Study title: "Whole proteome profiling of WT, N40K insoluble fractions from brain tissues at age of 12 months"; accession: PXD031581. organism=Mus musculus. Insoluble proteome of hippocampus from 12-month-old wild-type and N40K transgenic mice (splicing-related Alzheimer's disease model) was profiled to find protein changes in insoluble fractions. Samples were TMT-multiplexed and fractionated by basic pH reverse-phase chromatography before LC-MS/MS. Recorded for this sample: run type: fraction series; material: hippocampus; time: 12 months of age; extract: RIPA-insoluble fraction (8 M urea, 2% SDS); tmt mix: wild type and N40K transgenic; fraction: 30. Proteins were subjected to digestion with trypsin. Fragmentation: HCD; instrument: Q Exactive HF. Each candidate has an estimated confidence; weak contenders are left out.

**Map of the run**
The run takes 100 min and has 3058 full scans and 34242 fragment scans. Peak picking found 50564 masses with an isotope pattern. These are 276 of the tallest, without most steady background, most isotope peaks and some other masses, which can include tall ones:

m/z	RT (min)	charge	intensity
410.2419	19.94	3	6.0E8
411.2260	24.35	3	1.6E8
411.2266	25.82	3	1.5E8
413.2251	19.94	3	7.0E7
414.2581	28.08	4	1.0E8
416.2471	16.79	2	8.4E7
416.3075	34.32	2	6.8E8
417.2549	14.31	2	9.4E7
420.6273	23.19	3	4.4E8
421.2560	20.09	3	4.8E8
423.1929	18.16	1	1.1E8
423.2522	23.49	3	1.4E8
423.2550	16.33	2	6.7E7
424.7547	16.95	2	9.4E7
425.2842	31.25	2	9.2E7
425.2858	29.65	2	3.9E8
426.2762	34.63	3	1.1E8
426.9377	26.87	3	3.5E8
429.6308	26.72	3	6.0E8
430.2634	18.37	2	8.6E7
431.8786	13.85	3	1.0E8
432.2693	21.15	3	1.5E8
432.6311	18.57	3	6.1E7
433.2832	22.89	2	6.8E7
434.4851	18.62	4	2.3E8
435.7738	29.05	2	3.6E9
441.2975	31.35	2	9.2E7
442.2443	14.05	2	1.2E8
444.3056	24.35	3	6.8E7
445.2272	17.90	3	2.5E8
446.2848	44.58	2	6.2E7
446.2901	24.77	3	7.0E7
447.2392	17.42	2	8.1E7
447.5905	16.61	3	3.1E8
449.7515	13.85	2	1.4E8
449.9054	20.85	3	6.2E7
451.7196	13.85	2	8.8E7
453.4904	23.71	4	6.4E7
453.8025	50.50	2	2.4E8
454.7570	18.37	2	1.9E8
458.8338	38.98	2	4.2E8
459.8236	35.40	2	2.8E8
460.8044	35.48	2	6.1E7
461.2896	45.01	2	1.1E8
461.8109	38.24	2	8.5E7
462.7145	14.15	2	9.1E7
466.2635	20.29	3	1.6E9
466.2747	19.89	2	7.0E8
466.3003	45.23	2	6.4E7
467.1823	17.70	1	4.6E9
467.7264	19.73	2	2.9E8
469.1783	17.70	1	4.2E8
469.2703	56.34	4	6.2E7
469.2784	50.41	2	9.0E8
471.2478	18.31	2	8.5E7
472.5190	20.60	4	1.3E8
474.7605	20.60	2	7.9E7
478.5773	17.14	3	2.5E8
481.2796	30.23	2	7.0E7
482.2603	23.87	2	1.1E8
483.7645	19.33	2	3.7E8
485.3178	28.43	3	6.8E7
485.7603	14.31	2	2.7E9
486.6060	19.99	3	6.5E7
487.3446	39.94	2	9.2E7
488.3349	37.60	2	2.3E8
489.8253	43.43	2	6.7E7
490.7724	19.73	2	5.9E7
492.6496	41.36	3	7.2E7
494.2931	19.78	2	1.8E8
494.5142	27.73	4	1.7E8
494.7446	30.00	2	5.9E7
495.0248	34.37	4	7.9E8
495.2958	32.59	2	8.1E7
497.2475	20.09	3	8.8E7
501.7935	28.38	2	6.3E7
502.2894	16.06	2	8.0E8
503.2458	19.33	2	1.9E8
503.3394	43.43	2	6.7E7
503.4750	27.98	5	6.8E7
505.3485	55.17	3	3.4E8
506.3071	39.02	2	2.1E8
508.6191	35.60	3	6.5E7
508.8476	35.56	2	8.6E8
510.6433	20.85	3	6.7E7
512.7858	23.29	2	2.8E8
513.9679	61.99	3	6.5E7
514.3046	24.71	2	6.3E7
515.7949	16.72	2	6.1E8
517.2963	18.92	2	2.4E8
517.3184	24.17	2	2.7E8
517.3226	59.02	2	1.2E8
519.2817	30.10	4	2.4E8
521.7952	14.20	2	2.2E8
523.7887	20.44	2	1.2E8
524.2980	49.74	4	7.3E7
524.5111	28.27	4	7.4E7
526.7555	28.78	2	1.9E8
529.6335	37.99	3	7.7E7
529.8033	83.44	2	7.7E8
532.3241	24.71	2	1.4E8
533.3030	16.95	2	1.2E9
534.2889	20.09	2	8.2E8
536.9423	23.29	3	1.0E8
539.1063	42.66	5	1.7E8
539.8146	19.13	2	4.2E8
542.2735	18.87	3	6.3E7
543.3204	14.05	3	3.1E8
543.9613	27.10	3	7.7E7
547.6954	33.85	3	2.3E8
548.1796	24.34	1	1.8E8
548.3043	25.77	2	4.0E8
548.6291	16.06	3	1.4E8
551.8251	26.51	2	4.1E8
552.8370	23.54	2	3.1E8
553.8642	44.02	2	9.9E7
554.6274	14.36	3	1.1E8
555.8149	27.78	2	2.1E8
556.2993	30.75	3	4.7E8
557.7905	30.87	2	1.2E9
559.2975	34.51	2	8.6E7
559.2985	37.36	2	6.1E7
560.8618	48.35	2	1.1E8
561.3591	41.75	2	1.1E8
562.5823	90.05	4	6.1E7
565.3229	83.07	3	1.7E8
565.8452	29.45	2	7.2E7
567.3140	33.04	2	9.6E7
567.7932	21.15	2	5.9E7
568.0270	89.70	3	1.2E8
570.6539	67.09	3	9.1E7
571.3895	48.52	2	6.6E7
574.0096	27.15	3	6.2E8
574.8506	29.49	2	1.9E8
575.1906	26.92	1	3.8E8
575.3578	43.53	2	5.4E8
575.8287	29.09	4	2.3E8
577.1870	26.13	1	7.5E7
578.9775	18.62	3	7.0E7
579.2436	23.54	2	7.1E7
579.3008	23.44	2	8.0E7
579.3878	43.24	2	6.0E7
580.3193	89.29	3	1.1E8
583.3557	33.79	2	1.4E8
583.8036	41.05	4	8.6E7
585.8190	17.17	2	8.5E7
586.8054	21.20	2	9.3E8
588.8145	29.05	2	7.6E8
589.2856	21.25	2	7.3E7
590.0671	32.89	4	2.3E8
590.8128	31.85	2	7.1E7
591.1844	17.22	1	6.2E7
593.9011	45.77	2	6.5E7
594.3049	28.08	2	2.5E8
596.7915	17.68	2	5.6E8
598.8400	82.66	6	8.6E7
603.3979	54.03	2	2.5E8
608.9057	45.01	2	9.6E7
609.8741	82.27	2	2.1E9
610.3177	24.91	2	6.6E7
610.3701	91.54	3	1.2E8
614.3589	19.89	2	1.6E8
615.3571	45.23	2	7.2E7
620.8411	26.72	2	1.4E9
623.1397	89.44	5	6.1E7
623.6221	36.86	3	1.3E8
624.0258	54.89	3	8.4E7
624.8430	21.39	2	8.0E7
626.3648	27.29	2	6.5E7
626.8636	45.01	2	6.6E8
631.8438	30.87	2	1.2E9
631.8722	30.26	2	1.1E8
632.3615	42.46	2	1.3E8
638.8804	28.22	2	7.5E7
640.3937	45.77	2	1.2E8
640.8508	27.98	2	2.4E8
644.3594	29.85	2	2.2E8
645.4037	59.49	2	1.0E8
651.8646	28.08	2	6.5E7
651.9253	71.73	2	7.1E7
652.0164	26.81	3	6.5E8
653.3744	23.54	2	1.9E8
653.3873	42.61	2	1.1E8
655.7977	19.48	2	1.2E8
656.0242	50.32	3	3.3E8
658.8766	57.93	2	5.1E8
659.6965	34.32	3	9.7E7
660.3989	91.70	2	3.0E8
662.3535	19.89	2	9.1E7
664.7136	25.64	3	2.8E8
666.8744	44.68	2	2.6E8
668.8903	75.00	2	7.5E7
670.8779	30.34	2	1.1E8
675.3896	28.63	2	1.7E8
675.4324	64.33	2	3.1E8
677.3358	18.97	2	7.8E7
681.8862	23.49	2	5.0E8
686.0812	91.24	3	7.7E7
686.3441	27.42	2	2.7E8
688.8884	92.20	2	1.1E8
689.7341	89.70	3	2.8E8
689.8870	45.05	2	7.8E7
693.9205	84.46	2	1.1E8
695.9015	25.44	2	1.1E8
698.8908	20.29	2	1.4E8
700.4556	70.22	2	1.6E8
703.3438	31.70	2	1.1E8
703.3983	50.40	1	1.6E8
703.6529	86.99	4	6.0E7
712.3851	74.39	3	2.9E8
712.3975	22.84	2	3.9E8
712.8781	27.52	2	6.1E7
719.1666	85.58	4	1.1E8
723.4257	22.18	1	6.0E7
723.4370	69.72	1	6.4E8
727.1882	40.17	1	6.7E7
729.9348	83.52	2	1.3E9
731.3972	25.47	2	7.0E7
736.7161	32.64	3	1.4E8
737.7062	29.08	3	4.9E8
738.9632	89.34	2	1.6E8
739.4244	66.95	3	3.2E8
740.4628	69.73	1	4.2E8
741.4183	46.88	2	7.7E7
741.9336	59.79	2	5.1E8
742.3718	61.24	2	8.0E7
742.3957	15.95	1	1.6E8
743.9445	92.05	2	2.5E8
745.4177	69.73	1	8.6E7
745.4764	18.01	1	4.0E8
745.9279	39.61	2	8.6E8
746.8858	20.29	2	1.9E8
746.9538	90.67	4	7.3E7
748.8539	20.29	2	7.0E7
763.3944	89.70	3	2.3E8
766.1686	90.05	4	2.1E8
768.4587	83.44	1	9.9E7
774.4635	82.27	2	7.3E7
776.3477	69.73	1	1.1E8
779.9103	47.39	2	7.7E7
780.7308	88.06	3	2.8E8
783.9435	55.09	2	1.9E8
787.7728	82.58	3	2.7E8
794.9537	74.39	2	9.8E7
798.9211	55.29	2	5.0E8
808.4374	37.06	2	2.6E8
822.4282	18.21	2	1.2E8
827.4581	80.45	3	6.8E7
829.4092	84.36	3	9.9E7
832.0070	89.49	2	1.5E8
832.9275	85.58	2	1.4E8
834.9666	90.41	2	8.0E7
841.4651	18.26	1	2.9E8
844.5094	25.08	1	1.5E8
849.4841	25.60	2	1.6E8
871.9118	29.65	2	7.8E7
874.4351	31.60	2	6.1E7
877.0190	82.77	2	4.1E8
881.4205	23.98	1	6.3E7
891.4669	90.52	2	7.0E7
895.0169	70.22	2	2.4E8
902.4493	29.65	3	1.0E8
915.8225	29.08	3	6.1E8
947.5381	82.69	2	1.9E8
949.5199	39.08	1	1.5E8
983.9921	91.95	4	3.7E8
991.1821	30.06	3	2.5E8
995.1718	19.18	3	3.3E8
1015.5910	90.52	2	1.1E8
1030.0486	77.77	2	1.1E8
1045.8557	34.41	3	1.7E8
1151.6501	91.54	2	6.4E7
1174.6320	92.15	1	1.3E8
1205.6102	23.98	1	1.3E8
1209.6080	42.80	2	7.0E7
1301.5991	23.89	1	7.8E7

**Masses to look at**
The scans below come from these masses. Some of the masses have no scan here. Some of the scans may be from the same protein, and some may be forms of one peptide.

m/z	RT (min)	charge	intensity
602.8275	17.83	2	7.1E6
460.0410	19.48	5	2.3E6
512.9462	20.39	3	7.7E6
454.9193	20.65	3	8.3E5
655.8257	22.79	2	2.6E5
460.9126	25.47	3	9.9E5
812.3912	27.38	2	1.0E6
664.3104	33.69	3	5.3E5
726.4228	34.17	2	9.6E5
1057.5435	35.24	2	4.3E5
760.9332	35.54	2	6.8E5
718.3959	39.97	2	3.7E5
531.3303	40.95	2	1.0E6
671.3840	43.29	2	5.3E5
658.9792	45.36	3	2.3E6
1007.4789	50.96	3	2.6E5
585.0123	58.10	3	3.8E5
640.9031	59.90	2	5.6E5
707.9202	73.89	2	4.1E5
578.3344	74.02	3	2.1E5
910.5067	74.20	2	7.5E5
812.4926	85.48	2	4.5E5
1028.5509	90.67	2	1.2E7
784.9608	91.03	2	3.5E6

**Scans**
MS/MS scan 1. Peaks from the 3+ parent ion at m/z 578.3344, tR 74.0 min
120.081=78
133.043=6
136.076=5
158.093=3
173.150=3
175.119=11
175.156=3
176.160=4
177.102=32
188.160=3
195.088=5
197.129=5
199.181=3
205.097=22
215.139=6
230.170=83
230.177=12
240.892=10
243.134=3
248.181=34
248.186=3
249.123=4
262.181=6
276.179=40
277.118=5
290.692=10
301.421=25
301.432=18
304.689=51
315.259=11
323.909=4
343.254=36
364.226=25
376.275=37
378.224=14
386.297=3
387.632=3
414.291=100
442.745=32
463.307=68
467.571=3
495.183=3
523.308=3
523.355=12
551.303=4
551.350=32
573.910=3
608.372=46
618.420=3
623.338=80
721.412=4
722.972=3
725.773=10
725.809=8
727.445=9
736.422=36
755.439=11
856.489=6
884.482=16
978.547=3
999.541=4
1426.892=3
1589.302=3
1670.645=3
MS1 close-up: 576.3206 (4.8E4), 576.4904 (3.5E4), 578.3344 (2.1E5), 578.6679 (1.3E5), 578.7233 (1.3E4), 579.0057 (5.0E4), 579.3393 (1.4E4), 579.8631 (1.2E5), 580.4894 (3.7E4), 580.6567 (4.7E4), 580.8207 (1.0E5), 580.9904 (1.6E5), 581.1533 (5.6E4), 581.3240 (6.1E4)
Assignment: (+229.16)-LAHGFEILC(+57.02)SK(+229.16)
How sure: confident
Peak assignments:
* 120.081 = imm(F)
* 133.043 = imm(C(cam))
* 177.102 = internal GF-CO
* 195.088 = internal HG
* 205.097 = internal GF
* 215.139 = internal EI-CO
* 230.170 = tag ion
* 243.134 = internal EI
* 249.123 = internal FE-CO
* 276.179 = b(3)++
* 277.118 = internal FE
* 304.689 = b(4)++
* 315.259 = a(1)
* 343.254 = b(1)
* 376.275 = y(1)
* 378.224 = b(5)++
* 386.297 = a(2)
* 414.291 = b(2)
* 442.745 = b(6)++
* 463.307 = y(2)
* 523.355 = a(3)
* 551.350 = b(3)
* 608.372 = b(4)
* 623.338 = y(3)
* 727.445 = a(5)
* 736.422 = y(4)
* 755.439 = b(5)
* 856.489 = a(6)
* 884.482 = b(6)
* 978.547 = y(6)

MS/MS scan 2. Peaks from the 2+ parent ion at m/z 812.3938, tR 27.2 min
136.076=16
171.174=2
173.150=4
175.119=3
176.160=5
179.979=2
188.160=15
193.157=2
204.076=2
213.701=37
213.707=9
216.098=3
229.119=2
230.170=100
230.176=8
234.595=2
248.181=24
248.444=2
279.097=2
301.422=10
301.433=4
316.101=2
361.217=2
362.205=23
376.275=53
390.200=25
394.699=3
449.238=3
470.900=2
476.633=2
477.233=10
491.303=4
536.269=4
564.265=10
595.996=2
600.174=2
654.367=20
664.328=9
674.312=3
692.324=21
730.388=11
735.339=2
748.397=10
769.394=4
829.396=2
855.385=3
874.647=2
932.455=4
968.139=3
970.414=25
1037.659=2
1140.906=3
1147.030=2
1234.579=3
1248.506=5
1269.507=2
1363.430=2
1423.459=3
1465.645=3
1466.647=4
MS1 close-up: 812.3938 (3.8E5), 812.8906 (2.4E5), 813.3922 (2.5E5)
Assignment: (+229.16)-C(+57.02)SSQYDYDK(+229.16)
How sure: confident
Peak assignments:
* 136.076 = imm(Y)
* 216.098 = internal SQ
* 230.170 = tag ion
* 279.097 = internal YD
* 362.205 = a(1)
* 376.275 = y(1)
* 390.200 = b(1)
* 449.238 = a(2)
* 477.233 = b(2)
* 491.303 = y(2)
* 536.269 = a(3)
* 564.265 = b(3)
* 654.367 = y(3)
* 664.328 = a(4)
* 674.312 = b(4)-H2O
* 692.324 = b(4)
* 769.394 = y(4)
* 855.385 = b(5)
* 932.455 = y(5)
* 970.414 = b(6)
* 1234.579 = y(8)
* 1248.506 = b(8)

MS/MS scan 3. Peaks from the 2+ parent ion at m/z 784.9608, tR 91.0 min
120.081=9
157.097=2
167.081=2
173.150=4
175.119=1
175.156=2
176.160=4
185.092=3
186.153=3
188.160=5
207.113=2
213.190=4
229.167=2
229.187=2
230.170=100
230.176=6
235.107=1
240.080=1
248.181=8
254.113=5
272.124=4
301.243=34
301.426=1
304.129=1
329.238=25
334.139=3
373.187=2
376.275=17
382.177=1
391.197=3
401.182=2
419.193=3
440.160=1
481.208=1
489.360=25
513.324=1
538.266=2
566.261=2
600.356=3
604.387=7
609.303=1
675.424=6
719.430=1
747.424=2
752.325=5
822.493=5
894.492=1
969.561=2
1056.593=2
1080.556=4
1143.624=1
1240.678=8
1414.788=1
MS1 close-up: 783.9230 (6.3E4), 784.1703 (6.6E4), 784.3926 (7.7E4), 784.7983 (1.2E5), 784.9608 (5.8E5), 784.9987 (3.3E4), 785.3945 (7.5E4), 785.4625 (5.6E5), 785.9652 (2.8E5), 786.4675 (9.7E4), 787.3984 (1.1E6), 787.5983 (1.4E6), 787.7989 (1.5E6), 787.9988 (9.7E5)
Assignment: (+229.16)-VPSSFFADIK(+229.16)
How sure: confident
Peak assignments:
* 120.081 = imm(F)
* 157.097 = internal PS-CO
* 167.081 = internal PS-H2O
* 185.092 = internal PS
* 207.113 = internal SF-CO
* 230.170 = tag ion
* 235.107 = internal SF
* 254.113 = internal PSS-H2O
* 272.124 = internal PSS
* 301.243 = a(1)
* 329.238 = b(1)
* 334.139 = internal FAD
* 376.275 = y(1)
* 382.177 = internal SFF
* 419.193 = internal PSSF
* 481.208 = internal FFAD
* 489.360 = y(2)
* 513.324 = b(3)
* 566.261 = internal PSSFF
* 600.356 = b(4)
* 604.387 = y(3)
* 675.424 = y(4)
* 719.430 = a(5)
* 747.424 = b(5)
* 822.493 = y(5)
* 894.492 = b(6)
* 969.561 = y(6)
* 1056.593 = y(7)
* 1080.556 = b(8)
* 1143.624 = y(8)
* 1240.678 = y(9)

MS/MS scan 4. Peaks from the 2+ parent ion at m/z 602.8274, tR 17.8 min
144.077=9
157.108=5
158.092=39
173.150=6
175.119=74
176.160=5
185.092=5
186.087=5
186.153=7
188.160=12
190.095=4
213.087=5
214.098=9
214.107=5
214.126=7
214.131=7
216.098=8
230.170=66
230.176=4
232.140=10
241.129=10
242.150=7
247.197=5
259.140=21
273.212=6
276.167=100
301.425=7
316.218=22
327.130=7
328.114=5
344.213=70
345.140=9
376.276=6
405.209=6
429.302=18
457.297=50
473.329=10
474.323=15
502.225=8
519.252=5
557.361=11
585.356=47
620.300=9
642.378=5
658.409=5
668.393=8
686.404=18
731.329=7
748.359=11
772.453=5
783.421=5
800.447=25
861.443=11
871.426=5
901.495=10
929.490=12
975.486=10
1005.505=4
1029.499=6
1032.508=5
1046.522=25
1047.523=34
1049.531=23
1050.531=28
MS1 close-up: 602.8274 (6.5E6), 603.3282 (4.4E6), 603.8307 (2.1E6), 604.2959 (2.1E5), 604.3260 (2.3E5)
Assignment: (+229.16)-NLQTNETR
How sure: confident
Peak assignments:
* 157.108 = y(1)-H2O
* 158.092 = y(1)-NH3
* 175.119 = y(1)
* 216.098 = internal TN
* 230.170 = tag ion
* 242.150 = internal LQ
* 259.140 = y(2)-NH3
* 276.167 = y(2)
* 316.218 = a(1)
* 327.130 = internal TNE-H2O
* 344.213 = b(1)
* 345.140 = internal TNE
* 405.209 = y(3)
* 429.302 = a(2)
* 457.297 = b(2)
* 502.225 = y(4)-NH3
* 519.252 = y(4)
* 557.361 = a(3)
* 585.356 = b(3)
* 620.300 = y(5)
* 658.409 = a(4)
* 668.393 = b(4)-H2O
* 686.404 = b(4)
* 731.329 = y(6)-NH3
* 748.359 = y(6)
* 772.453 = a(5)
* 783.421 = b(5)-NH3
* 800.447 = b(5)
* 861.443 = y(7)
* 901.495 = a(6)
* 929.490 = b(6)

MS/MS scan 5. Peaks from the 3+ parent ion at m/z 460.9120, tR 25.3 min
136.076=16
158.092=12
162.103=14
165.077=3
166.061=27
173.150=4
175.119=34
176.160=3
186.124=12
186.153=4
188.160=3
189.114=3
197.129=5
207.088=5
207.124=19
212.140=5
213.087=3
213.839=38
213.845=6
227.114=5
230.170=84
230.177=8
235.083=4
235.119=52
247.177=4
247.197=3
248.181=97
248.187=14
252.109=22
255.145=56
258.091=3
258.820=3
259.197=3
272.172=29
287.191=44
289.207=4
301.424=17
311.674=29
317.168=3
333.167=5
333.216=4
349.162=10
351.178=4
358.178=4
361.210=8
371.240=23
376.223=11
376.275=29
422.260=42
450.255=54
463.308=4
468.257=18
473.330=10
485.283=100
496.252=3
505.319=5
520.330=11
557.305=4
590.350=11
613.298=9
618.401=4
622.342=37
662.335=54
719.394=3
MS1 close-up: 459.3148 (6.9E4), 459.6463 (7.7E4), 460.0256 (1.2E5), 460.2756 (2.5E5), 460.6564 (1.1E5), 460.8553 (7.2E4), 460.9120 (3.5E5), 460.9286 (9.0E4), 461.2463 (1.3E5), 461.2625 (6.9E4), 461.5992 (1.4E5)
Assignment: (+229.16)-GYPDPHNVPR
How sure: confident
Peak assignments:
* 136.076 = imm(Y)
* 158.092 = y(1)-NH3
* 175.119 = y(1)
* 186.124 = y(3)++
* 197.129 = internal VP
* 207.124 = internal PH-CO
* 213.087 = internal PD
* 230.170 = tag ion
* 235.119 = internal PH
* 252.109 = internal HN
* 255.145 = y(2)-NH3
* 259.197 = a(1)
* 272.172 = y(2)
* 287.191 = b(1)
* 311.674 = y(5)++
* 349.162 = internal PHN
* 351.178 = internal HNV
* 371.240 = y(3)
* 422.260 = a(2)
* 450.255 = b(2)
* 468.257 = y(4)-NH3
* 485.283 = y(4)
* 622.342 = y(5)
* 662.335 = b(4)
* 719.394 = y(6)

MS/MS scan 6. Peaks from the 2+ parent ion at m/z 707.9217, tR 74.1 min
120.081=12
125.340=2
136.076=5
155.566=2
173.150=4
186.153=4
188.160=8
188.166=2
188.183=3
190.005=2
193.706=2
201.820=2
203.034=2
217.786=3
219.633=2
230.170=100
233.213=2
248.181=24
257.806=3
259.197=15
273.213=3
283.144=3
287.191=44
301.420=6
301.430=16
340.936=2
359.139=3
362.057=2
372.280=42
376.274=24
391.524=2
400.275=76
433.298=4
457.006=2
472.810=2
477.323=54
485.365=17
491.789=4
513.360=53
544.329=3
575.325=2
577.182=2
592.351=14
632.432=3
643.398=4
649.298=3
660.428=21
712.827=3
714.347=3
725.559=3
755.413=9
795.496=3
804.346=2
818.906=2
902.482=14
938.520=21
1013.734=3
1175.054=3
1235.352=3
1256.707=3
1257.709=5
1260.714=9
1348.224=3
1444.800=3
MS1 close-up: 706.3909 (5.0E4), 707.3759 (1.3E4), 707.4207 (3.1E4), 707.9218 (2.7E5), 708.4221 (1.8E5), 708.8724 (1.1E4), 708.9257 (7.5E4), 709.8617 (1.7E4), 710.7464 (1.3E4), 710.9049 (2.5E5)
Assignment: (+229.16)-GLIFYDTK(+229.16)
How sure: confident
Peak assignments:
* 120.081 = imm(F)
* 136.076 = imm(Y)
* 230.170 = tag ion
* 259.197 = a(1)
* 287.191 = b(1)
* 372.280 = a(2)
* 376.274 = y(1)
* 400.275 = b(2)
* 477.323 = y(2)
* 485.365 = a(3)
* 513.360 = b(3)
* 575.325 = y(3)-NH3
* 592.351 = y(3)
* 632.432 = a(4)
* 660.428 = b(4)
* 755.413 = y(4)
* 902.482 = y(5)
* 938.520 = b(6)

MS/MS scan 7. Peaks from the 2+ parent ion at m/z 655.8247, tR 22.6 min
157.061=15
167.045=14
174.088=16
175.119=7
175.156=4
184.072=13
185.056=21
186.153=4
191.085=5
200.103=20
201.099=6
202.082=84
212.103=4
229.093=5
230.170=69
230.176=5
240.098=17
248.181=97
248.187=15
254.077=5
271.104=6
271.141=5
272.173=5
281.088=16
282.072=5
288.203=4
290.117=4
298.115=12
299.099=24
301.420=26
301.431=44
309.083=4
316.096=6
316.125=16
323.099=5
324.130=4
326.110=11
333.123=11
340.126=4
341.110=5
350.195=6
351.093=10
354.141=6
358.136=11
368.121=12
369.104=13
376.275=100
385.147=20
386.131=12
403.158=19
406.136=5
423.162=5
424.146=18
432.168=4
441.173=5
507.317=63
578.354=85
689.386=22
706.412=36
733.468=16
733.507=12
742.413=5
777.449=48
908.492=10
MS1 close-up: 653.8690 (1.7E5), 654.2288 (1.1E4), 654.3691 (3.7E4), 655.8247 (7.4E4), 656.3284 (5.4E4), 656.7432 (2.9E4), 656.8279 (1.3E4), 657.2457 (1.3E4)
Assignment: SNNSMAQAMK(+229.16)
How sure: confident
Peak assignments:
* 174.088 = a(2)
* 184.072 = b(2)-H2O
* 185.056 = b(2)-NH3
* 200.103 = internal AQ
* 201.099 = internal NN-CO
* 202.082 = b(2)
* 229.093 = internal NN
* 230.170 = tag ion
* 271.141 = internal AQA
* 290.117 = internal SMA
* 298.115 = b(3)-H2O
* 299.099 = b(3)-NH3
* 316.125 = b(3)
* 333.123 = internal NSM
* 376.275 = y(1)
* 385.147 = b(4)-H2O
* 386.131 = b(4)-NH3
* 403.158 = b(4)
* 507.317 = y(2)
* 578.354 = y(3)
* 689.386 = y(4)-NH3
* 706.412 = y(4)
* 777.449 = y(5)
* 908.492 = y(6)

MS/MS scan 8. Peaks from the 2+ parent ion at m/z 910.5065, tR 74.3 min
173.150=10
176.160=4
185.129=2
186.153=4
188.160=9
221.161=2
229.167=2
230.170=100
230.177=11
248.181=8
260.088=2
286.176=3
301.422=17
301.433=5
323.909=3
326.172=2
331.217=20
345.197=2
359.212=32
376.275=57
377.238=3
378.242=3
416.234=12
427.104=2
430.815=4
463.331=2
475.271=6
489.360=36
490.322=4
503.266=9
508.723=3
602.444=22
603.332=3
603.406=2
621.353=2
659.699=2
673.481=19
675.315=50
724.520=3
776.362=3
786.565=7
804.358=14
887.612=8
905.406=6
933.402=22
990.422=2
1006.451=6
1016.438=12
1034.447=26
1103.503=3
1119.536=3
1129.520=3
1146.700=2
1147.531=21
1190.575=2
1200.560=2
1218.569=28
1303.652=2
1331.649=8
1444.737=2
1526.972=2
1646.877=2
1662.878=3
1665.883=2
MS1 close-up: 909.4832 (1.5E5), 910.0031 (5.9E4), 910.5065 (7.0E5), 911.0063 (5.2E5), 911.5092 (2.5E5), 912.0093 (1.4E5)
Assignment: (+229.16)-EGSGDEETLALLK(+229.16)
How sure: confident
Peak assignments:
* 185.129 = internal LA
* 230.170 = tag ion
* 260.088 = internal SGD
* 286.176 = internal TLA
* 331.217 = a(1)
* 359.212 = b(1)
* 376.275 = y(1)
* 416.234 = b(2)
* 475.271 = a(3)
* 489.360 = y(2)
* 503.266 = b(3)
* 602.444 = y(3)
* 673.481 = y(4)
* 675.315 = b(5)
* 776.362 = a(6)
* 786.565 = y(5)
* 804.358 = b(6)
* 887.612 = y(6)
* 905.406 = a(7)
* 933.402 = b(7)
* 1006.451 = a(8)
* 1016.438 = b(8)-H2O
* 1034.447 = b(8)
* 1119.536 = a(9)
* 1129.520 = b(9)-H2O
* 1147.531 = b(9)
* 1190.575 = a(10)
* 1200.560 = b(10)-H2O
* 1218.569 = b(10)
* 1303.652 = a(11)
* 1331.649 = b(11)
* 1444.737 = b(12)

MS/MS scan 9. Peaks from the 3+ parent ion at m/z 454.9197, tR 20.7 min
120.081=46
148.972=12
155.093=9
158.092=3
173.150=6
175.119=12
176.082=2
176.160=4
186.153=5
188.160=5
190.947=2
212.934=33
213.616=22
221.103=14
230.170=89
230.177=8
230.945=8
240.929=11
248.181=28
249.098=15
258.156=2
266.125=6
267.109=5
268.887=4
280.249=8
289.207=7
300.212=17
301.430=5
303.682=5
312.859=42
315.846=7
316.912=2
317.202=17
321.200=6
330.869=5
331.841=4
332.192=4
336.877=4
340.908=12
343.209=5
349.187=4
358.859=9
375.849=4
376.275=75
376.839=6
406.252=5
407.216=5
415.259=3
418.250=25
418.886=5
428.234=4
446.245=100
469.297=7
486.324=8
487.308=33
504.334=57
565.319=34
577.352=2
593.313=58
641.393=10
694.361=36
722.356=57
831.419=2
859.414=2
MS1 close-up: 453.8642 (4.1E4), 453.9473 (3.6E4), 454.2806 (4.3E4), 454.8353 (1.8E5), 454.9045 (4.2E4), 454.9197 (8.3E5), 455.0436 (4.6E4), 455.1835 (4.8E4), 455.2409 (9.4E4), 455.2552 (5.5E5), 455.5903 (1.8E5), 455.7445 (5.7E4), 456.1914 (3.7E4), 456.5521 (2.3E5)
Assignment: (+229.16)-SEFEHQK(+229.16)
How sure: confident
Peak assignments:
* 120.081 = imm(F)
* 230.170 = tag ion
* 249.098 = internal EH-H2O
* 266.125 = internal HQ
* 267.109 = internal EH
* 289.207 = a(1)
* 317.202 = b(1)
* 321.200 = y(3)++
* 376.275 = y(1)
* 418.250 = a(2)
* 428.234 = b(2)-H2O
* 446.245 = b(2)
* 486.324 = y(2)-H2O
* 487.308 = y(2)-NH3
* 504.334 = y(2)
* 565.319 = a(3)
* 593.313 = b(3)
* 641.393 = y(3)
* 694.361 = a(4)
* 722.356 = b(4)
* 831.419 = a(5)
* 859.414 = b(5)

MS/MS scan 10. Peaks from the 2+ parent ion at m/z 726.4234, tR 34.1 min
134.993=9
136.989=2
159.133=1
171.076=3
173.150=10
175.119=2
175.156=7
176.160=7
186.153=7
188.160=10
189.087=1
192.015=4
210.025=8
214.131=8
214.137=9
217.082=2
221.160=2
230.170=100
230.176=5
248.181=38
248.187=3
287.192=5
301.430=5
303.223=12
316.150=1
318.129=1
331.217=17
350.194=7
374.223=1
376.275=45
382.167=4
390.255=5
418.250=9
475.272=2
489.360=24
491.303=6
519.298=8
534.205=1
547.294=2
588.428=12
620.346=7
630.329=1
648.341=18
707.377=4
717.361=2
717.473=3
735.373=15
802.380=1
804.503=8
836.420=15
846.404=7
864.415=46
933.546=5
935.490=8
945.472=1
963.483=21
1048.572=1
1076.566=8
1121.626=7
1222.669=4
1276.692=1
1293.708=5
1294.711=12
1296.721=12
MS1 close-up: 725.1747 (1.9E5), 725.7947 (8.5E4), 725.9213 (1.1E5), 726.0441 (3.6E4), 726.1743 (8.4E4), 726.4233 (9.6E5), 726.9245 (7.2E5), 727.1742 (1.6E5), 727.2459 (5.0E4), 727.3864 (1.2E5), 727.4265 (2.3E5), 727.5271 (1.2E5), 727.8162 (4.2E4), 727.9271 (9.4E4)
Assignment: (+229.16)-TSTESEVLK(+229.16)
How sure: confident
Peak assignments:
* 171.076 = internal ST-H2O
* 189.087 = internal ST
* 217.082 = internal ES
* 230.170 = tag ion
* 303.223 = a(1)
* 316.150 = internal SEV
* 318.129 = internal STE
* 331.217 = b(1)
* 376.275 = y(1)
* 390.255 = a(2)
* 418.250 = b(2)
* 489.360 = y(2)
* 491.303 = a(3)
* 519.298 = b(3)
* 588.428 = y(3)
* 620.346 = a(4)
* 630.329 = b(4)-H2O
* 648.341 = b(4)
* 707.377 = a(5)
* 717.361 = b(5)-H2O
* 717.473 = y(4)
* 735.373 = b(5)
* 804.503 = y(5)
* 836.420 = a(6)
* 846.404 = b(6)-H2O
* 864.415 = b(6)
* 933.546 = y(6)
* 935.490 = a(7)
* 945.472 = b(7)-H2O
* 963.483 = b(7)
* 1048.572 = a(8)
* 1076.566 = b(8)
* 1121.626 = y(8)

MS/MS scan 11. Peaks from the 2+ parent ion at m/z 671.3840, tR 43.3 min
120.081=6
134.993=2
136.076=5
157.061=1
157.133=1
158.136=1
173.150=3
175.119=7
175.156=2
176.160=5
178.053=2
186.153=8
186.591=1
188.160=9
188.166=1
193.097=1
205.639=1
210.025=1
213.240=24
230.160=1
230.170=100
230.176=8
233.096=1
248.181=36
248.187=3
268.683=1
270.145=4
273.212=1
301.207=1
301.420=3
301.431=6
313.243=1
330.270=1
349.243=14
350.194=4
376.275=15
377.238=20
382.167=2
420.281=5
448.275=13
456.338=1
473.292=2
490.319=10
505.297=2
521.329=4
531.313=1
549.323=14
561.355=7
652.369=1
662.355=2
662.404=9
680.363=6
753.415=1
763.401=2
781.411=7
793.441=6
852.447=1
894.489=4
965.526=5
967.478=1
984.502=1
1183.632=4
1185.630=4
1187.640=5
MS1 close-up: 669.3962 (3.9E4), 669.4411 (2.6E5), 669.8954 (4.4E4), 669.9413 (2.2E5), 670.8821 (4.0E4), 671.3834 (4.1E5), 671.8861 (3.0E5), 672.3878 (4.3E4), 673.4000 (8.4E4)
Assignment: (+229.16)-FATMTANK(+229.16)
How sure: confident
Peak assignments:
* 120.081 = imm(F)
* 230.170 = tag ion
* 349.243 = a(1)
* 376.275 = y(1)
* 377.238 = b(1)
* 420.281 = a(2)
* 448.275 = b(2)
* 473.292 = y(2)-NH3
* 490.319 = y(2)
* 521.329 = a(3)
* 531.313 = b(3)-H2O
* 549.323 = b(3)
* 561.355 = y(3)
* 652.369 = a(4)
* 662.355 = b(4)-H2O
* 662.404 = y(4)
* 680.363 = b(4)
* 753.415 = a(5)
* 763.401 = b(5)-H2O
* 781.411 = b(5)
* 793.441 = y(5)
* 852.447 = b(6)
* 894.489 = y(6)
* 965.526 = y(7)

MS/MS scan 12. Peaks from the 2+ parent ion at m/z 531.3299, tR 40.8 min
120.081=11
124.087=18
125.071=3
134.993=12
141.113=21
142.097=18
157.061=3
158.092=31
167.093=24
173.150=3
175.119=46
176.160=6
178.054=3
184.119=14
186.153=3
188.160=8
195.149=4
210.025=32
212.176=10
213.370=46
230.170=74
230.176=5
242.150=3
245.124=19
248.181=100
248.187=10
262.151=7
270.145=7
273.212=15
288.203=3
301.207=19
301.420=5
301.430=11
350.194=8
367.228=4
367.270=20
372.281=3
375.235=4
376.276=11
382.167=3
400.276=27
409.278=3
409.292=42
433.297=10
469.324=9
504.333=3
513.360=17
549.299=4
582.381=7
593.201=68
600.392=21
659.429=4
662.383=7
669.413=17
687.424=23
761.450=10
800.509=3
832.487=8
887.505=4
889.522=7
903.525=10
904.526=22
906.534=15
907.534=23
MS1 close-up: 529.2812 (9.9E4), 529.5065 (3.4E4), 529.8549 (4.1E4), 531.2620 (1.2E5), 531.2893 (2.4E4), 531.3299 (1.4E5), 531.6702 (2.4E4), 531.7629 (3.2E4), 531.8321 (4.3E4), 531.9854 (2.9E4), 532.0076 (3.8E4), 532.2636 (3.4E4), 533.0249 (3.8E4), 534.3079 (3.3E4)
Assignment: (+229.16)-AVLSSLSR
How sure: confident
Peak assignments:
* 158.092 = y(1)-NH3
* 175.119 = y(1)
* 230.170 = tag ion
* 245.124 = y(2)-NH3
* 262.151 = y(2)
* 273.212 = a(1)
* 301.207 = b(1)
* 372.281 = a(2)
* 375.235 = y(3)
* 400.276 = b(2)
* 513.360 = b(3)
* 549.299 = y(5)
* 582.381 = b(4)-H2O
* 600.392 = b(4)
* 659.429 = a(5)
* 662.383 = y(6)
* 669.413 = b(5)-H2O
* 687.424 = b(5)
* 761.450 = y(7)
* 800.509 = b(6)

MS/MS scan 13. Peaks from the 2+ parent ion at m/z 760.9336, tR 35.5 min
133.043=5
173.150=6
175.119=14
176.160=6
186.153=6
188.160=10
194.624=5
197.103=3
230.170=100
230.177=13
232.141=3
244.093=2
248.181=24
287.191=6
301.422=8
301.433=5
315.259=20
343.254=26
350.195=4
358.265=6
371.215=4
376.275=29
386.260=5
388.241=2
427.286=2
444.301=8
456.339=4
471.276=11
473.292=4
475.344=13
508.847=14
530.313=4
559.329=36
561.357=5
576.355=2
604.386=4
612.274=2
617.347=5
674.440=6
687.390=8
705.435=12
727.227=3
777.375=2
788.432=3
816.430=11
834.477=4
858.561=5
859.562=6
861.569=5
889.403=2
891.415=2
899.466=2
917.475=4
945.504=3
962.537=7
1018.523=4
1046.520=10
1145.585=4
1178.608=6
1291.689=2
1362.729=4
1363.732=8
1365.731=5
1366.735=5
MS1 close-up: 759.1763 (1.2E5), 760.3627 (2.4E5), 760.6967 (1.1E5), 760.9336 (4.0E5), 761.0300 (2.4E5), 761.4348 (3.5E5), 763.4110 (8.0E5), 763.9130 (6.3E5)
Assignment: (+229.16)-LTDQETEVK(+229.16)
How sure: confident
Peak assignments:
* 230.170 = tag ion
* 315.259 = a(1)
* 343.254 = b(1)
* 358.265 = y(1)-H2O
* 376.275 = y(1)
* 444.301 = b(2)
* 475.344 = y(2)
* 559.329 = b(3)
* 604.386 = y(3)
* 687.390 = b(4)
* 705.435 = y(4)
* 788.432 = a(5)
* 816.430 = b(5)
* 834.477 = y(5)
* 899.466 = b(6)-H2O
* 917.475 = b(6)
* 945.504 = y(6)-NH3
* 962.537 = y(6)
* 1018.523 = a(7)
* 1046.520 = b(7)
* 1145.585 = b(8)
* 1178.608 = y(8)

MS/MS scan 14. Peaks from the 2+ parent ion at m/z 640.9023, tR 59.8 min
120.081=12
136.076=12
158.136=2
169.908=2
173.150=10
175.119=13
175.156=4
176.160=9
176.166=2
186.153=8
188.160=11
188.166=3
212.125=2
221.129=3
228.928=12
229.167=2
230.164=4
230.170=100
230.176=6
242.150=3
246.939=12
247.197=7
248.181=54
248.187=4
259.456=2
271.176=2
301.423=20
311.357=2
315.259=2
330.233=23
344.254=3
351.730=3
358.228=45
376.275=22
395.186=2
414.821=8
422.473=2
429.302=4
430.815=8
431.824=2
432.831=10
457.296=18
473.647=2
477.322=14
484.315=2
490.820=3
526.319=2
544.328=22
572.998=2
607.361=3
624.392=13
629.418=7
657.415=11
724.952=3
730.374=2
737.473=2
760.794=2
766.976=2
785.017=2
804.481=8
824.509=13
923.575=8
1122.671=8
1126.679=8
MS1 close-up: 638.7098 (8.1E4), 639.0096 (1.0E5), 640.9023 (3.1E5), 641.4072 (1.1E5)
Assignment: (+229.16)-QVSLFTK(+229.16)
How sure: confident
Peak assignments:
* 120.081 = imm(F)
* 230.170 = tag ion
* 330.233 = a(1)
* 358.228 = b(1)
* 376.275 = y(1)
* 429.302 = a(2)
* 457.296 = b(2)
* 477.322 = y(2)
* 526.319 = b(3)-H2O
* 544.328 = b(3)
* 607.361 = y(3)-NH3
* 624.392 = y(3)
* 629.418 = a(4)
* 657.415 = b(4)
* 737.473 = y(4)
* 804.481 = b(5)
* 824.509 = y(5)
* 923.575 = y(6)

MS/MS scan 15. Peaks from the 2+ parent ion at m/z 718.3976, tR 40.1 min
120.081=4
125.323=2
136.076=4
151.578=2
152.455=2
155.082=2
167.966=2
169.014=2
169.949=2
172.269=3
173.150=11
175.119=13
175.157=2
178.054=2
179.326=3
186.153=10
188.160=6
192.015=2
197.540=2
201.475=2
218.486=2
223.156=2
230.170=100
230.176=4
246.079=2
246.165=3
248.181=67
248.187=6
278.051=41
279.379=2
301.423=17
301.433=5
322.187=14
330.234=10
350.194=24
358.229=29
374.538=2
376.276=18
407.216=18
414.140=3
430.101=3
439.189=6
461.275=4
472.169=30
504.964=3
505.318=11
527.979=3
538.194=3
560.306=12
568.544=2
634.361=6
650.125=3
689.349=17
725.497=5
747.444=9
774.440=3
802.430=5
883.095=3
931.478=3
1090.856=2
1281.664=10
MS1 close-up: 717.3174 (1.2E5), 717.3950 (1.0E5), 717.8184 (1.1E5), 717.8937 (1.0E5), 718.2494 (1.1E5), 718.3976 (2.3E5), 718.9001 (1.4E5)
Assignment: (+229.16)-QMAELEEK(+229.16)
How sure: confident
Peak assignments:
* 230.170 = tag ion
* 330.234 = a(1)
* 358.229 = b(1)
* 376.276 = y(1)
* 461.275 = a(2)
* 505.318 = y(2)
* 560.306 = b(3)
* 634.361 = y(3)
* 689.349 = b(4)
* 747.444 = y(4)
* 774.440 = a(5)
* 802.430 = b(5)
* 931.478 = b(6)

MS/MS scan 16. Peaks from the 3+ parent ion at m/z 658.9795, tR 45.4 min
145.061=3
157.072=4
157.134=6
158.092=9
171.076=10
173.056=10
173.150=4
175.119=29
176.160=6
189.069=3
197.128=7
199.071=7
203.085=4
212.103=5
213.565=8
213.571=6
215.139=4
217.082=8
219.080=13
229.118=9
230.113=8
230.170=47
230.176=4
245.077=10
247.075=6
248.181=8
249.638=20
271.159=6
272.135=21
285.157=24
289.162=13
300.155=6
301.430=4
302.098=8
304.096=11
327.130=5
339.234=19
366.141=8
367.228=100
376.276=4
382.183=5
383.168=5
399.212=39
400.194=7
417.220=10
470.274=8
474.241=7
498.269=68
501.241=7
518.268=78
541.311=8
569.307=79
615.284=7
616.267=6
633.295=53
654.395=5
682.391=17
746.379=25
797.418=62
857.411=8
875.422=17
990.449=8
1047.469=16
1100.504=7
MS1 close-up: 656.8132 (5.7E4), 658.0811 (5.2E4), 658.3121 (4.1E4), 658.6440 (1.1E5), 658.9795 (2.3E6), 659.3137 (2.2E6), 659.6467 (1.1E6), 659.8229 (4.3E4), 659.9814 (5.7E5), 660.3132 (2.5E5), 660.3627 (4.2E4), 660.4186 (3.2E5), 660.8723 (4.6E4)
Assignment: (+229.16)-HMALDMGN(+0.98)EIDTQNR
How sure: confident
Peak assignments:
* 145.061 = internal GN(+0.98)-CO
* 158.092 = y(1)-NH3
* 173.056 = internal GN(+0.98)
* 175.119 = y(1)
* 189.069 = internal MG
* 199.071 = internal DT-H2O
* 203.085 = internal MA
* 212.103 = internal TQ-H2O
* 217.082 = internal DT
* 219.080 = internal DM-CO
* 229.118 = internal LD
* 230.113 = internal TQ
* 230.170 = tag ion
* 245.077 = internal N(+0.98)E
* 247.075 = internal DM
* 249.638 = b(2)++
* 272.135 = y(2)-NH3
* 285.157 = b(3)++
* 289.162 = y(2)
* 300.155 = internal ALD
* 302.098 = internal GN(+0.98)E
* 304.096 = internal DMG
* 339.234 = a(1)
* 367.228 = b(1)
* 399.212 = b(5)++
* 400.194 = y(3)-NH3
* 417.220 = y(3)
* 470.274 = a(2)
* 498.269 = b(2)
* 501.241 = y(4)-NH3
* 518.268 = y(4)
* 541.311 = a(3)
* 569.307 = b(3)
* 615.284 = b(9)++
* 616.267 = y(5)-NH3
* 633.295 = y(5)
* 654.395 = a(4)
* 682.391 = b(4)
* 746.379 = y(6)
* 797.418 = b(5)
* 857.411 = y(7)-H2O
* 875.422 = y(7)
* 990.449 = y(8)
* 1047.469 = y(9)
* 1100.504 = b(8)

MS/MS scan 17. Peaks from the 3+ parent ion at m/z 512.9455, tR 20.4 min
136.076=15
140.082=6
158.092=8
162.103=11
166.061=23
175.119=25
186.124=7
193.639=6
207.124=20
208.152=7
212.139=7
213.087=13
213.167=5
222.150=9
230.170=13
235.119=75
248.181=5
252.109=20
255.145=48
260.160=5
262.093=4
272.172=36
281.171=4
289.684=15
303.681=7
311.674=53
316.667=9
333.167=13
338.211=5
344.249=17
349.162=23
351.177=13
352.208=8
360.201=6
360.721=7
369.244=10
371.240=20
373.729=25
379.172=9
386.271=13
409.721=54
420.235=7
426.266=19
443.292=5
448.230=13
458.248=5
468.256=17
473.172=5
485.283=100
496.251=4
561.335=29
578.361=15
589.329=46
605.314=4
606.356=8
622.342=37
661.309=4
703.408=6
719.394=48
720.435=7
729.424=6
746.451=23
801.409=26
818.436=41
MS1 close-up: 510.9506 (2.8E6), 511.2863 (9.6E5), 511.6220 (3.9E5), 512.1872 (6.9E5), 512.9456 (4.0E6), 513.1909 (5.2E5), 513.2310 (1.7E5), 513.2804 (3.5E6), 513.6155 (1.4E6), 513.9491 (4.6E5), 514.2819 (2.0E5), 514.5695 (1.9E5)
Relative to scan 5, the neutral mass is about 156.10 Da heavier. Recurring here: scan 5's y(1), y(2), y(3), y(3)++, y(4), y(5), y(5)++ and y(6). Shifted by that mass: scan 5's b(1) to 443.292 (b(2) here), b(2) to 606.356 (b(3) here), b(4) to 818.436 (b(5) here).
Assignment: (+229.16)-RGYPDPHNVPR
How sure: confident
Peak assignments:
* 136.076 = imm(Y)
* 158.092 = y(1)-NH3
* 175.119 = y(1)
* 186.124 = y(3)++
* 193.639 = b(1)++
* 207.124 = internal PH-CO
* 213.087 = internal PD
* 222.150 = b(2)++
* 230.170 = tag ion
* 235.119 = internal PH
* 252.109 = internal HN
* 255.145 = y(2)-NH3
* 272.172 = y(2)
* 303.681 = b(3)++
* 311.674 = y(5)++
* 349.162 = internal PHN
* 351.177 = internal HNV
* 352.208 = b(4)++
* 360.201 = y(6)++
* 371.240 = y(3)
* 386.271 = b(1)
* 409.721 = b(5)++
* 426.266 = b(2)-NH3
* 443.292 = b(2)
* 448.230 = internal PHNV
* 458.248 = b(6)++
* 468.256 = y(4)-NH3
* 485.283 = y(4)
* 578.361 = a(3)
* 589.329 = b(3)-NH3
* 605.314 = y(5)-NH3
* 606.356 = b(3)
* 622.342 = y(5)
* 703.408 = b(4)
* 719.394 = y(6)
* 801.409 = b(5)-NH3
* 818.436 = b(5)

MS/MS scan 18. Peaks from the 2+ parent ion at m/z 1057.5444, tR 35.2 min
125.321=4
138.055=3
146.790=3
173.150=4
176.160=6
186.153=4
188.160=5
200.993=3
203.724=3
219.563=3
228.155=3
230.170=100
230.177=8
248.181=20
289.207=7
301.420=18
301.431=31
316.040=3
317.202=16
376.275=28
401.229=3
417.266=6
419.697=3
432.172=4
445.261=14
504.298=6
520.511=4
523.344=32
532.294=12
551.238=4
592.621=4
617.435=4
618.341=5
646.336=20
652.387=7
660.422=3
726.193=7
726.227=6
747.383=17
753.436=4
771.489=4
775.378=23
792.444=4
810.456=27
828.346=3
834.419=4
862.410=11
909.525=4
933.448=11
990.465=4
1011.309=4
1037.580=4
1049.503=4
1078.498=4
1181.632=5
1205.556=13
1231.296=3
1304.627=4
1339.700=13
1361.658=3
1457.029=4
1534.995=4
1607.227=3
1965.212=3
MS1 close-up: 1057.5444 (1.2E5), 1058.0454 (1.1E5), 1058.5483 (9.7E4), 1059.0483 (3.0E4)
Assignment: (+229.16)-SQSNESAGSQVGTEFK(+229.16)
How sure: confident
Peak assignments:
* 230.170 = tag ion
* 289.207 = a(1)
* 317.202 = b(1)
* 376.275 = y(1)
* 417.266 = a(2)
* 445.261 = b(2)
* 504.298 = a(3)
* 523.344 = y(2)
* 532.294 = b(3)
* 618.341 = a(4)
* 646.336 = b(4)
* 652.387 = y(3)
* 747.383 = a(5)
* 753.436 = y(4)
* 775.378 = b(5)
* 792.444 = y(5)-H2O
* 810.456 = y(5)
* 834.419 = a(6)
* 862.410 = b(6)
* 909.525 = y(6)
* 933.448 = b(7)
* 990.465 = b(8)
* 1037.580 = y(7)
* 1181.632 = y(9)
* 1205.556 = b(10)
* 1304.627 = b(11)
* 1339.700 = y(11)
* 1361.658 = b(12)

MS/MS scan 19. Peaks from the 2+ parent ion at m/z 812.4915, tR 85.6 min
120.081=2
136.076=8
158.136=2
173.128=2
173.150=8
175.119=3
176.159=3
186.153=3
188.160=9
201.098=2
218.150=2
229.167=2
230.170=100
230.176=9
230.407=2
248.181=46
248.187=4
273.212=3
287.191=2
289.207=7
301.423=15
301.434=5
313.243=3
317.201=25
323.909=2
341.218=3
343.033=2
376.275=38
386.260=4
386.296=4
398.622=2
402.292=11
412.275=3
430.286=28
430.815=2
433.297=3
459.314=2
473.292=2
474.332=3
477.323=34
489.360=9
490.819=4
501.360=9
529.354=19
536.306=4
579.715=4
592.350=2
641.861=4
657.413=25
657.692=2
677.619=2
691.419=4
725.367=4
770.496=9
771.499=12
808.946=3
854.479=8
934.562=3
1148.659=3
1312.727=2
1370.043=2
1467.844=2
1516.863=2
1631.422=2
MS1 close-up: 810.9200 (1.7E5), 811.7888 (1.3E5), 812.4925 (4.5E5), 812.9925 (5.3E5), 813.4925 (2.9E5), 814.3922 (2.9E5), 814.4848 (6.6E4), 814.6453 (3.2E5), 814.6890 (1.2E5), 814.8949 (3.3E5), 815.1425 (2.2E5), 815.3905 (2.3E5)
Assignment: (+229.16)-SLVQLYVDTK(+229.16)
How sure: confident
Peak assignments:
* 136.076 = imm(Y)
* 230.170 = tag ion
* 289.207 = a(1)
* 317.201 = b(1)
* 341.218 = internal LVQ
* 376.275 = y(1)
* 402.292 = a(2)
* 412.275 = b(2)-H2O
* 430.286 = b(2)
* 459.314 = y(2)-H2O
* 477.323 = y(2)
* 501.360 = a(3)
* 529.354 = b(3)
* 592.350 = y(3)
* 657.413 = b(4)
* 691.419 = y(4)
* 770.496 = b(5)
* 854.479 = y(5)

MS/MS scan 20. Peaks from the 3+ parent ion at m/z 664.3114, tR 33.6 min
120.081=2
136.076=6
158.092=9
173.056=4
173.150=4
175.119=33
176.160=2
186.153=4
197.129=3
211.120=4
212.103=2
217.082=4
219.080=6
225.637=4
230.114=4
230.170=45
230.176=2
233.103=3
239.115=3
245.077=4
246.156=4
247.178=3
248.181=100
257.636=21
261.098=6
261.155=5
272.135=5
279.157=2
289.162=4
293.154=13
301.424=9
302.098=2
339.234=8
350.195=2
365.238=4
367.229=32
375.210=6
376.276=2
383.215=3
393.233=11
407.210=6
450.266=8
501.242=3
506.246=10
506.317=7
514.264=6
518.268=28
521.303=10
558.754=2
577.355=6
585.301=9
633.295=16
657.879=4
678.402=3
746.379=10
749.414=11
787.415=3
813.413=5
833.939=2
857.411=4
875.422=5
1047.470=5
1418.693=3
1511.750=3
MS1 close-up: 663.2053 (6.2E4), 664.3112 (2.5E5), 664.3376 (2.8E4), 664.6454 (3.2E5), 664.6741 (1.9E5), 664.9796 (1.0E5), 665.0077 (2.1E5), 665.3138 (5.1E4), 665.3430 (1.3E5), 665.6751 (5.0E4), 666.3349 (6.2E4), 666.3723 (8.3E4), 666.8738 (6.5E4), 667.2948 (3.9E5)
Against scan 16, this peptide measures about 16.00 Da heavier. The peaks in common include that scan's b(1), y(1), y(2), y(4), y(5), y(6), y(7) and y(9). Shifted by that mass, divided by the ion's charge: that scan's b(2) to 514.264, b(2)++ to 257.636, b(3) to 585.301, b(3)++ to 293.154, b(5) to 813.413.
Assignment: (+229.16)-HM(+15.99)ALDMGN(+0.98)EIDTQNR
How sure: confident
Peak assignments:
* 158.092 = y(1)-NH3
* 175.119 = y(1)
* 230.170 = tag ion
* 257.636 = b(2)++
* 272.135 = y(2)-NH3
* 289.162 = y(2)
* 293.154 = b(3)++
* 302.098 = internal GN(+0.98)E
* 339.234 = a(1)
* 367.229 = b(1)
* 407.210 = b(5)++
* 450.266 = b(2)-CH4SO
* 501.242 = b(7)++
* 514.264 = b(2)
* 518.268 = y(4)
* 521.303 = b(3)-CH4SO
* 558.754 = b(8)++
* 585.301 = b(3)
* 633.295 = y(5)
* 746.379 = y(6)
* 749.414 = b(5)-CH4SO
* 813.413 = b(5)
* 857.411 = y(7)-H2O
* 875.422 = y(7)
* 1047.470 = y(9)

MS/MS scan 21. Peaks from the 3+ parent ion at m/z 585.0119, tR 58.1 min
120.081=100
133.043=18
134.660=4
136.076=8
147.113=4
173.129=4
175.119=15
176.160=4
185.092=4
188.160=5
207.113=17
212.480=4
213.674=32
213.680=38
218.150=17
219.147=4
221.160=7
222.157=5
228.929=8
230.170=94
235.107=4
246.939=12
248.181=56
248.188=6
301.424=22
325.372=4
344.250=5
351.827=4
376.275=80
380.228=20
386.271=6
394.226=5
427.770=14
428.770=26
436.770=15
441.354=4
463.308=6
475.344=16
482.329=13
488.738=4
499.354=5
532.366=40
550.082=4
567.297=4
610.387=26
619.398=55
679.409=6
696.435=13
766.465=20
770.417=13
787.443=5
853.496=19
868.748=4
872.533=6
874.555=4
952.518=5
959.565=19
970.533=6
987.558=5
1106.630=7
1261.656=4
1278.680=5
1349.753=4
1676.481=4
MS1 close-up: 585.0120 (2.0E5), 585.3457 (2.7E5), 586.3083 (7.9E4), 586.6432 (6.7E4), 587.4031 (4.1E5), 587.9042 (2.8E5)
Assignment: (+229.16)-RLQC(+57.02)LSFSGVK(+229.16)
How sure: confident
Peak assignments:
* 120.081 = imm(F)
* 133.043 = imm(C(cam))
* 207.113 = internal SF-CO
* 230.170 = tag ion
* 235.107 = internal SF
* 376.275 = y(1)
* 386.271 = b(1)
* 394.226 = b(4)++
* 475.344 = y(2)
* 482.329 = b(2)-NH3
* 499.354 = b(2)
* 532.366 = y(3)
* 610.387 = b(3)-NH3
* 619.398 = y(4)
* 766.465 = y(5)
* 770.417 = b(4)-NH3
* 787.443 = b(4)
* 853.496 = y(6)
* 959.565 = a(6)
* 970.533 = b(6)-NH3
* 987.558 = b(6)
* 1261.656 = b(9)-NH3
* 1278.680 = b(9)
* 1349.753 = y(10)-H2O

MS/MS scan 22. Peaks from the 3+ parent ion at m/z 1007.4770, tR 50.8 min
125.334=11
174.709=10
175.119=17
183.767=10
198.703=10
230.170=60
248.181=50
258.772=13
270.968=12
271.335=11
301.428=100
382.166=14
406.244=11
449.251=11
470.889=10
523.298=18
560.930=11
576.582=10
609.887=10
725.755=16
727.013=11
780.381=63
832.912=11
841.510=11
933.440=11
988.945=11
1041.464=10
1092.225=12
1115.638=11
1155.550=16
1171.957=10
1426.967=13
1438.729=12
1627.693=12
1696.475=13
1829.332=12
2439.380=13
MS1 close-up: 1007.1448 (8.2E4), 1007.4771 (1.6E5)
Assignment: not identified

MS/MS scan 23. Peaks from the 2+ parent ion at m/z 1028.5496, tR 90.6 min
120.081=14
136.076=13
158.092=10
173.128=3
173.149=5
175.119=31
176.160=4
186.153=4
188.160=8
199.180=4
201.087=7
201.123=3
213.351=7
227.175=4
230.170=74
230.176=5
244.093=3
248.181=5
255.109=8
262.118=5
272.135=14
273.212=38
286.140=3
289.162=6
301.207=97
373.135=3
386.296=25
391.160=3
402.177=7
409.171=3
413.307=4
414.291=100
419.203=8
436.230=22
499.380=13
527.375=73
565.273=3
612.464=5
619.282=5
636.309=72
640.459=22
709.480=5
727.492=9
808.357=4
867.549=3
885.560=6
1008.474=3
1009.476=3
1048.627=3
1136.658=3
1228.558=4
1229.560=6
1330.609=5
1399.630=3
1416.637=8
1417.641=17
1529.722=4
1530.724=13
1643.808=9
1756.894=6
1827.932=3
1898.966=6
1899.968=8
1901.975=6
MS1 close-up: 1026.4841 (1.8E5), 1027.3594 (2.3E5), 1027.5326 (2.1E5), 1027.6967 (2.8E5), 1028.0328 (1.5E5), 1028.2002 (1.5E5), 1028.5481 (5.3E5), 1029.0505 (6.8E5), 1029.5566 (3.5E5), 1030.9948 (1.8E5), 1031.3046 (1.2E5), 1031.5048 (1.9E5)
Assignment: (+229.16)-ALLISTGYSLGDAEFNR
How sure: confident
Peak assignments:
* 120.081 = imm(F)
* 136.076 = imm(Y)
* 158.092 = y(1)-NH3
* 173.128 = internal IS-CO
* 175.119 = y(1)
* 199.180 = internal LL-CO
* 201.087 = internal AE
* 201.123 = internal IS
* 227.175 = internal LL
* 230.170 = tag ion
* 244.093 = internal GDA
* 262.118 = internal FN
* 272.135 = y(2)-NH3
* 273.212 = a(1)
* 286.140 = internal LGD
* 289.162 = y(2)
* 301.207 = b(1)
* 373.135 = internal GDAE
* 386.296 = a(2)
* 391.160 = internal EFN
* 409.171 = internal STGY
* 414.291 = b(2)
* 419.203 = y(3)-NH3
* 436.230 = y(3)
* 499.380 = a(3)
* 527.375 = b(3)
* 565.273 = y(4)
* 612.464 = a(4)
* 619.282 = y(5)-NH3
* 636.309 = y(5)
* 640.459 = b(4)
* 709.480 = b(5)-H2O
* 727.492 = b(5)
* 808.357 = y(7)
* 867.549 = b(7)-H2O
* 885.560 = b(7)
* 1008.474 = y(9)
* 1009.476 = y(9) M+1
* 1048.627 = b(8)
* 1228.558 = y(11)
* 1229.560 = y(11) M+1
* 1416.637 = y(13)
* 1529.722 = y(14)

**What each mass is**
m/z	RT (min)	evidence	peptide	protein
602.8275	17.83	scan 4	(+229.16)-NLQTNETR	Ptprn2
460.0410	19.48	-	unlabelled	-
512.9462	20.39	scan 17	(+229.16)-RGYPDPHNVPR	Nid1
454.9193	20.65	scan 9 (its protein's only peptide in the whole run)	(+229.16)-SEFEHQK(+229.16)	Cep83 (rests on one peptide)
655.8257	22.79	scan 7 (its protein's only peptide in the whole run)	SNNSMAQAMK(+229.16)	Chmp2a (rests on one peptide)
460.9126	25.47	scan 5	(+229.16)-GYPDPHNVPR	Nid1
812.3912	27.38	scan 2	(+229.16)-C(+57.02)SSQYDYDK(+229.16)	Hectd4
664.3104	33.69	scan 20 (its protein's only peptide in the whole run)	(+229.16)-HM(+15.99)ALDMGN(+0.98)EIDTQNR	Snap25 (rests on one peptide)
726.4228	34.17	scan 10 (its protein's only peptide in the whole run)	(+229.16)-TSTESEVLK(+229.16)	Mthfd1 (rests on one peptide)
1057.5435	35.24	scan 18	(+229.16)-SQSNESAGSQVGTEFK(+229.16)	Ranbp2
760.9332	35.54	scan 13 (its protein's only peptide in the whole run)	(+229.16)-LTDQETEVK(+229.16)	Tent4a (rests on one peptide)
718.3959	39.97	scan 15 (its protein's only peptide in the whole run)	(+229.16)-QMAELEEK(+229.16)	Unc13c (rests on one peptide)
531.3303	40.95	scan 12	(+229.16)-AVLSSLSR	Hectd4
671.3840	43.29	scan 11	(+229.16)-FATMTANK(+229.16)	Ranbp2
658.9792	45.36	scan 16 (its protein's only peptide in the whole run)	(+229.16)-HMALDMGN(+0.98)EIDTQNR	Snap25 (rests on one peptide)
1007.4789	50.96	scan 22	unlabelled	-
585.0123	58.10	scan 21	(+229.16)-RLQC(+57.02)LSFSGVK(+229.16)	Ift122
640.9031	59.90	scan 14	(+229.16)-QVSLFTK(+229.16)	Ift122
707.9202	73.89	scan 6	(+229.16)-GLIFYDTK(+229.16)	Hectd4
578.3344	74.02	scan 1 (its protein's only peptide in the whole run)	(+229.16)-LAHGFEILC(+57.02)SK(+229.16)	Ecd (rests on one peptide)
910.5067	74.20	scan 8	(+229.16)-EGSGDEETLALLK(+229.16)	Hectd4
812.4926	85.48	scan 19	(+229.16)-SLVQLYVDTK(+229.16)	Ift122
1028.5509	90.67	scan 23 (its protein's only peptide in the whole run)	(+229.16)-ALLISTGYSLGDAEFNR	Actn4 (rests on one peptide)
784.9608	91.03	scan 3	(+229.16)-VPSSFFADIK(+229.16)	Ptprn2

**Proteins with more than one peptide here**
- Scans 2, 6, 8 and 12: 4 peptides of HECT domain E3 ubiquitin protein ligase 4 (Hectd4, E9Q2E4). These scans cover residues 119-131, 1102-1110, 3783-3790 and 3979-3986 of its 4418 residues.
- Scans 3 and 4: 2 peptides of Receptor-type tyrosine-protein phosphatase N2 (Ptprn2, P80560). These scans cover residues 525-534 and 880-887 of its 1001 residues.
- Scans 5 and 17: 2 peptides of Nidogen-1 (Nid1, P10493). These scans cover residues 318-328 of its 1245 residues.
- Scans 11 and 18: 2 peptides of E3 SUMO-protein ligase RanBP2 (Ranbp2, Q9ERU9). These scans cover residues 1403-1410 and 1662-1677 of its 3053 residues.
- Scans 14, 19 and 21: 3 peptides of Intraflagellar transport protein 122 homolog (Ift122, Q6NWV3). These scans cover residues 244-250, 394-404 and 777-786 of its 1182 residues.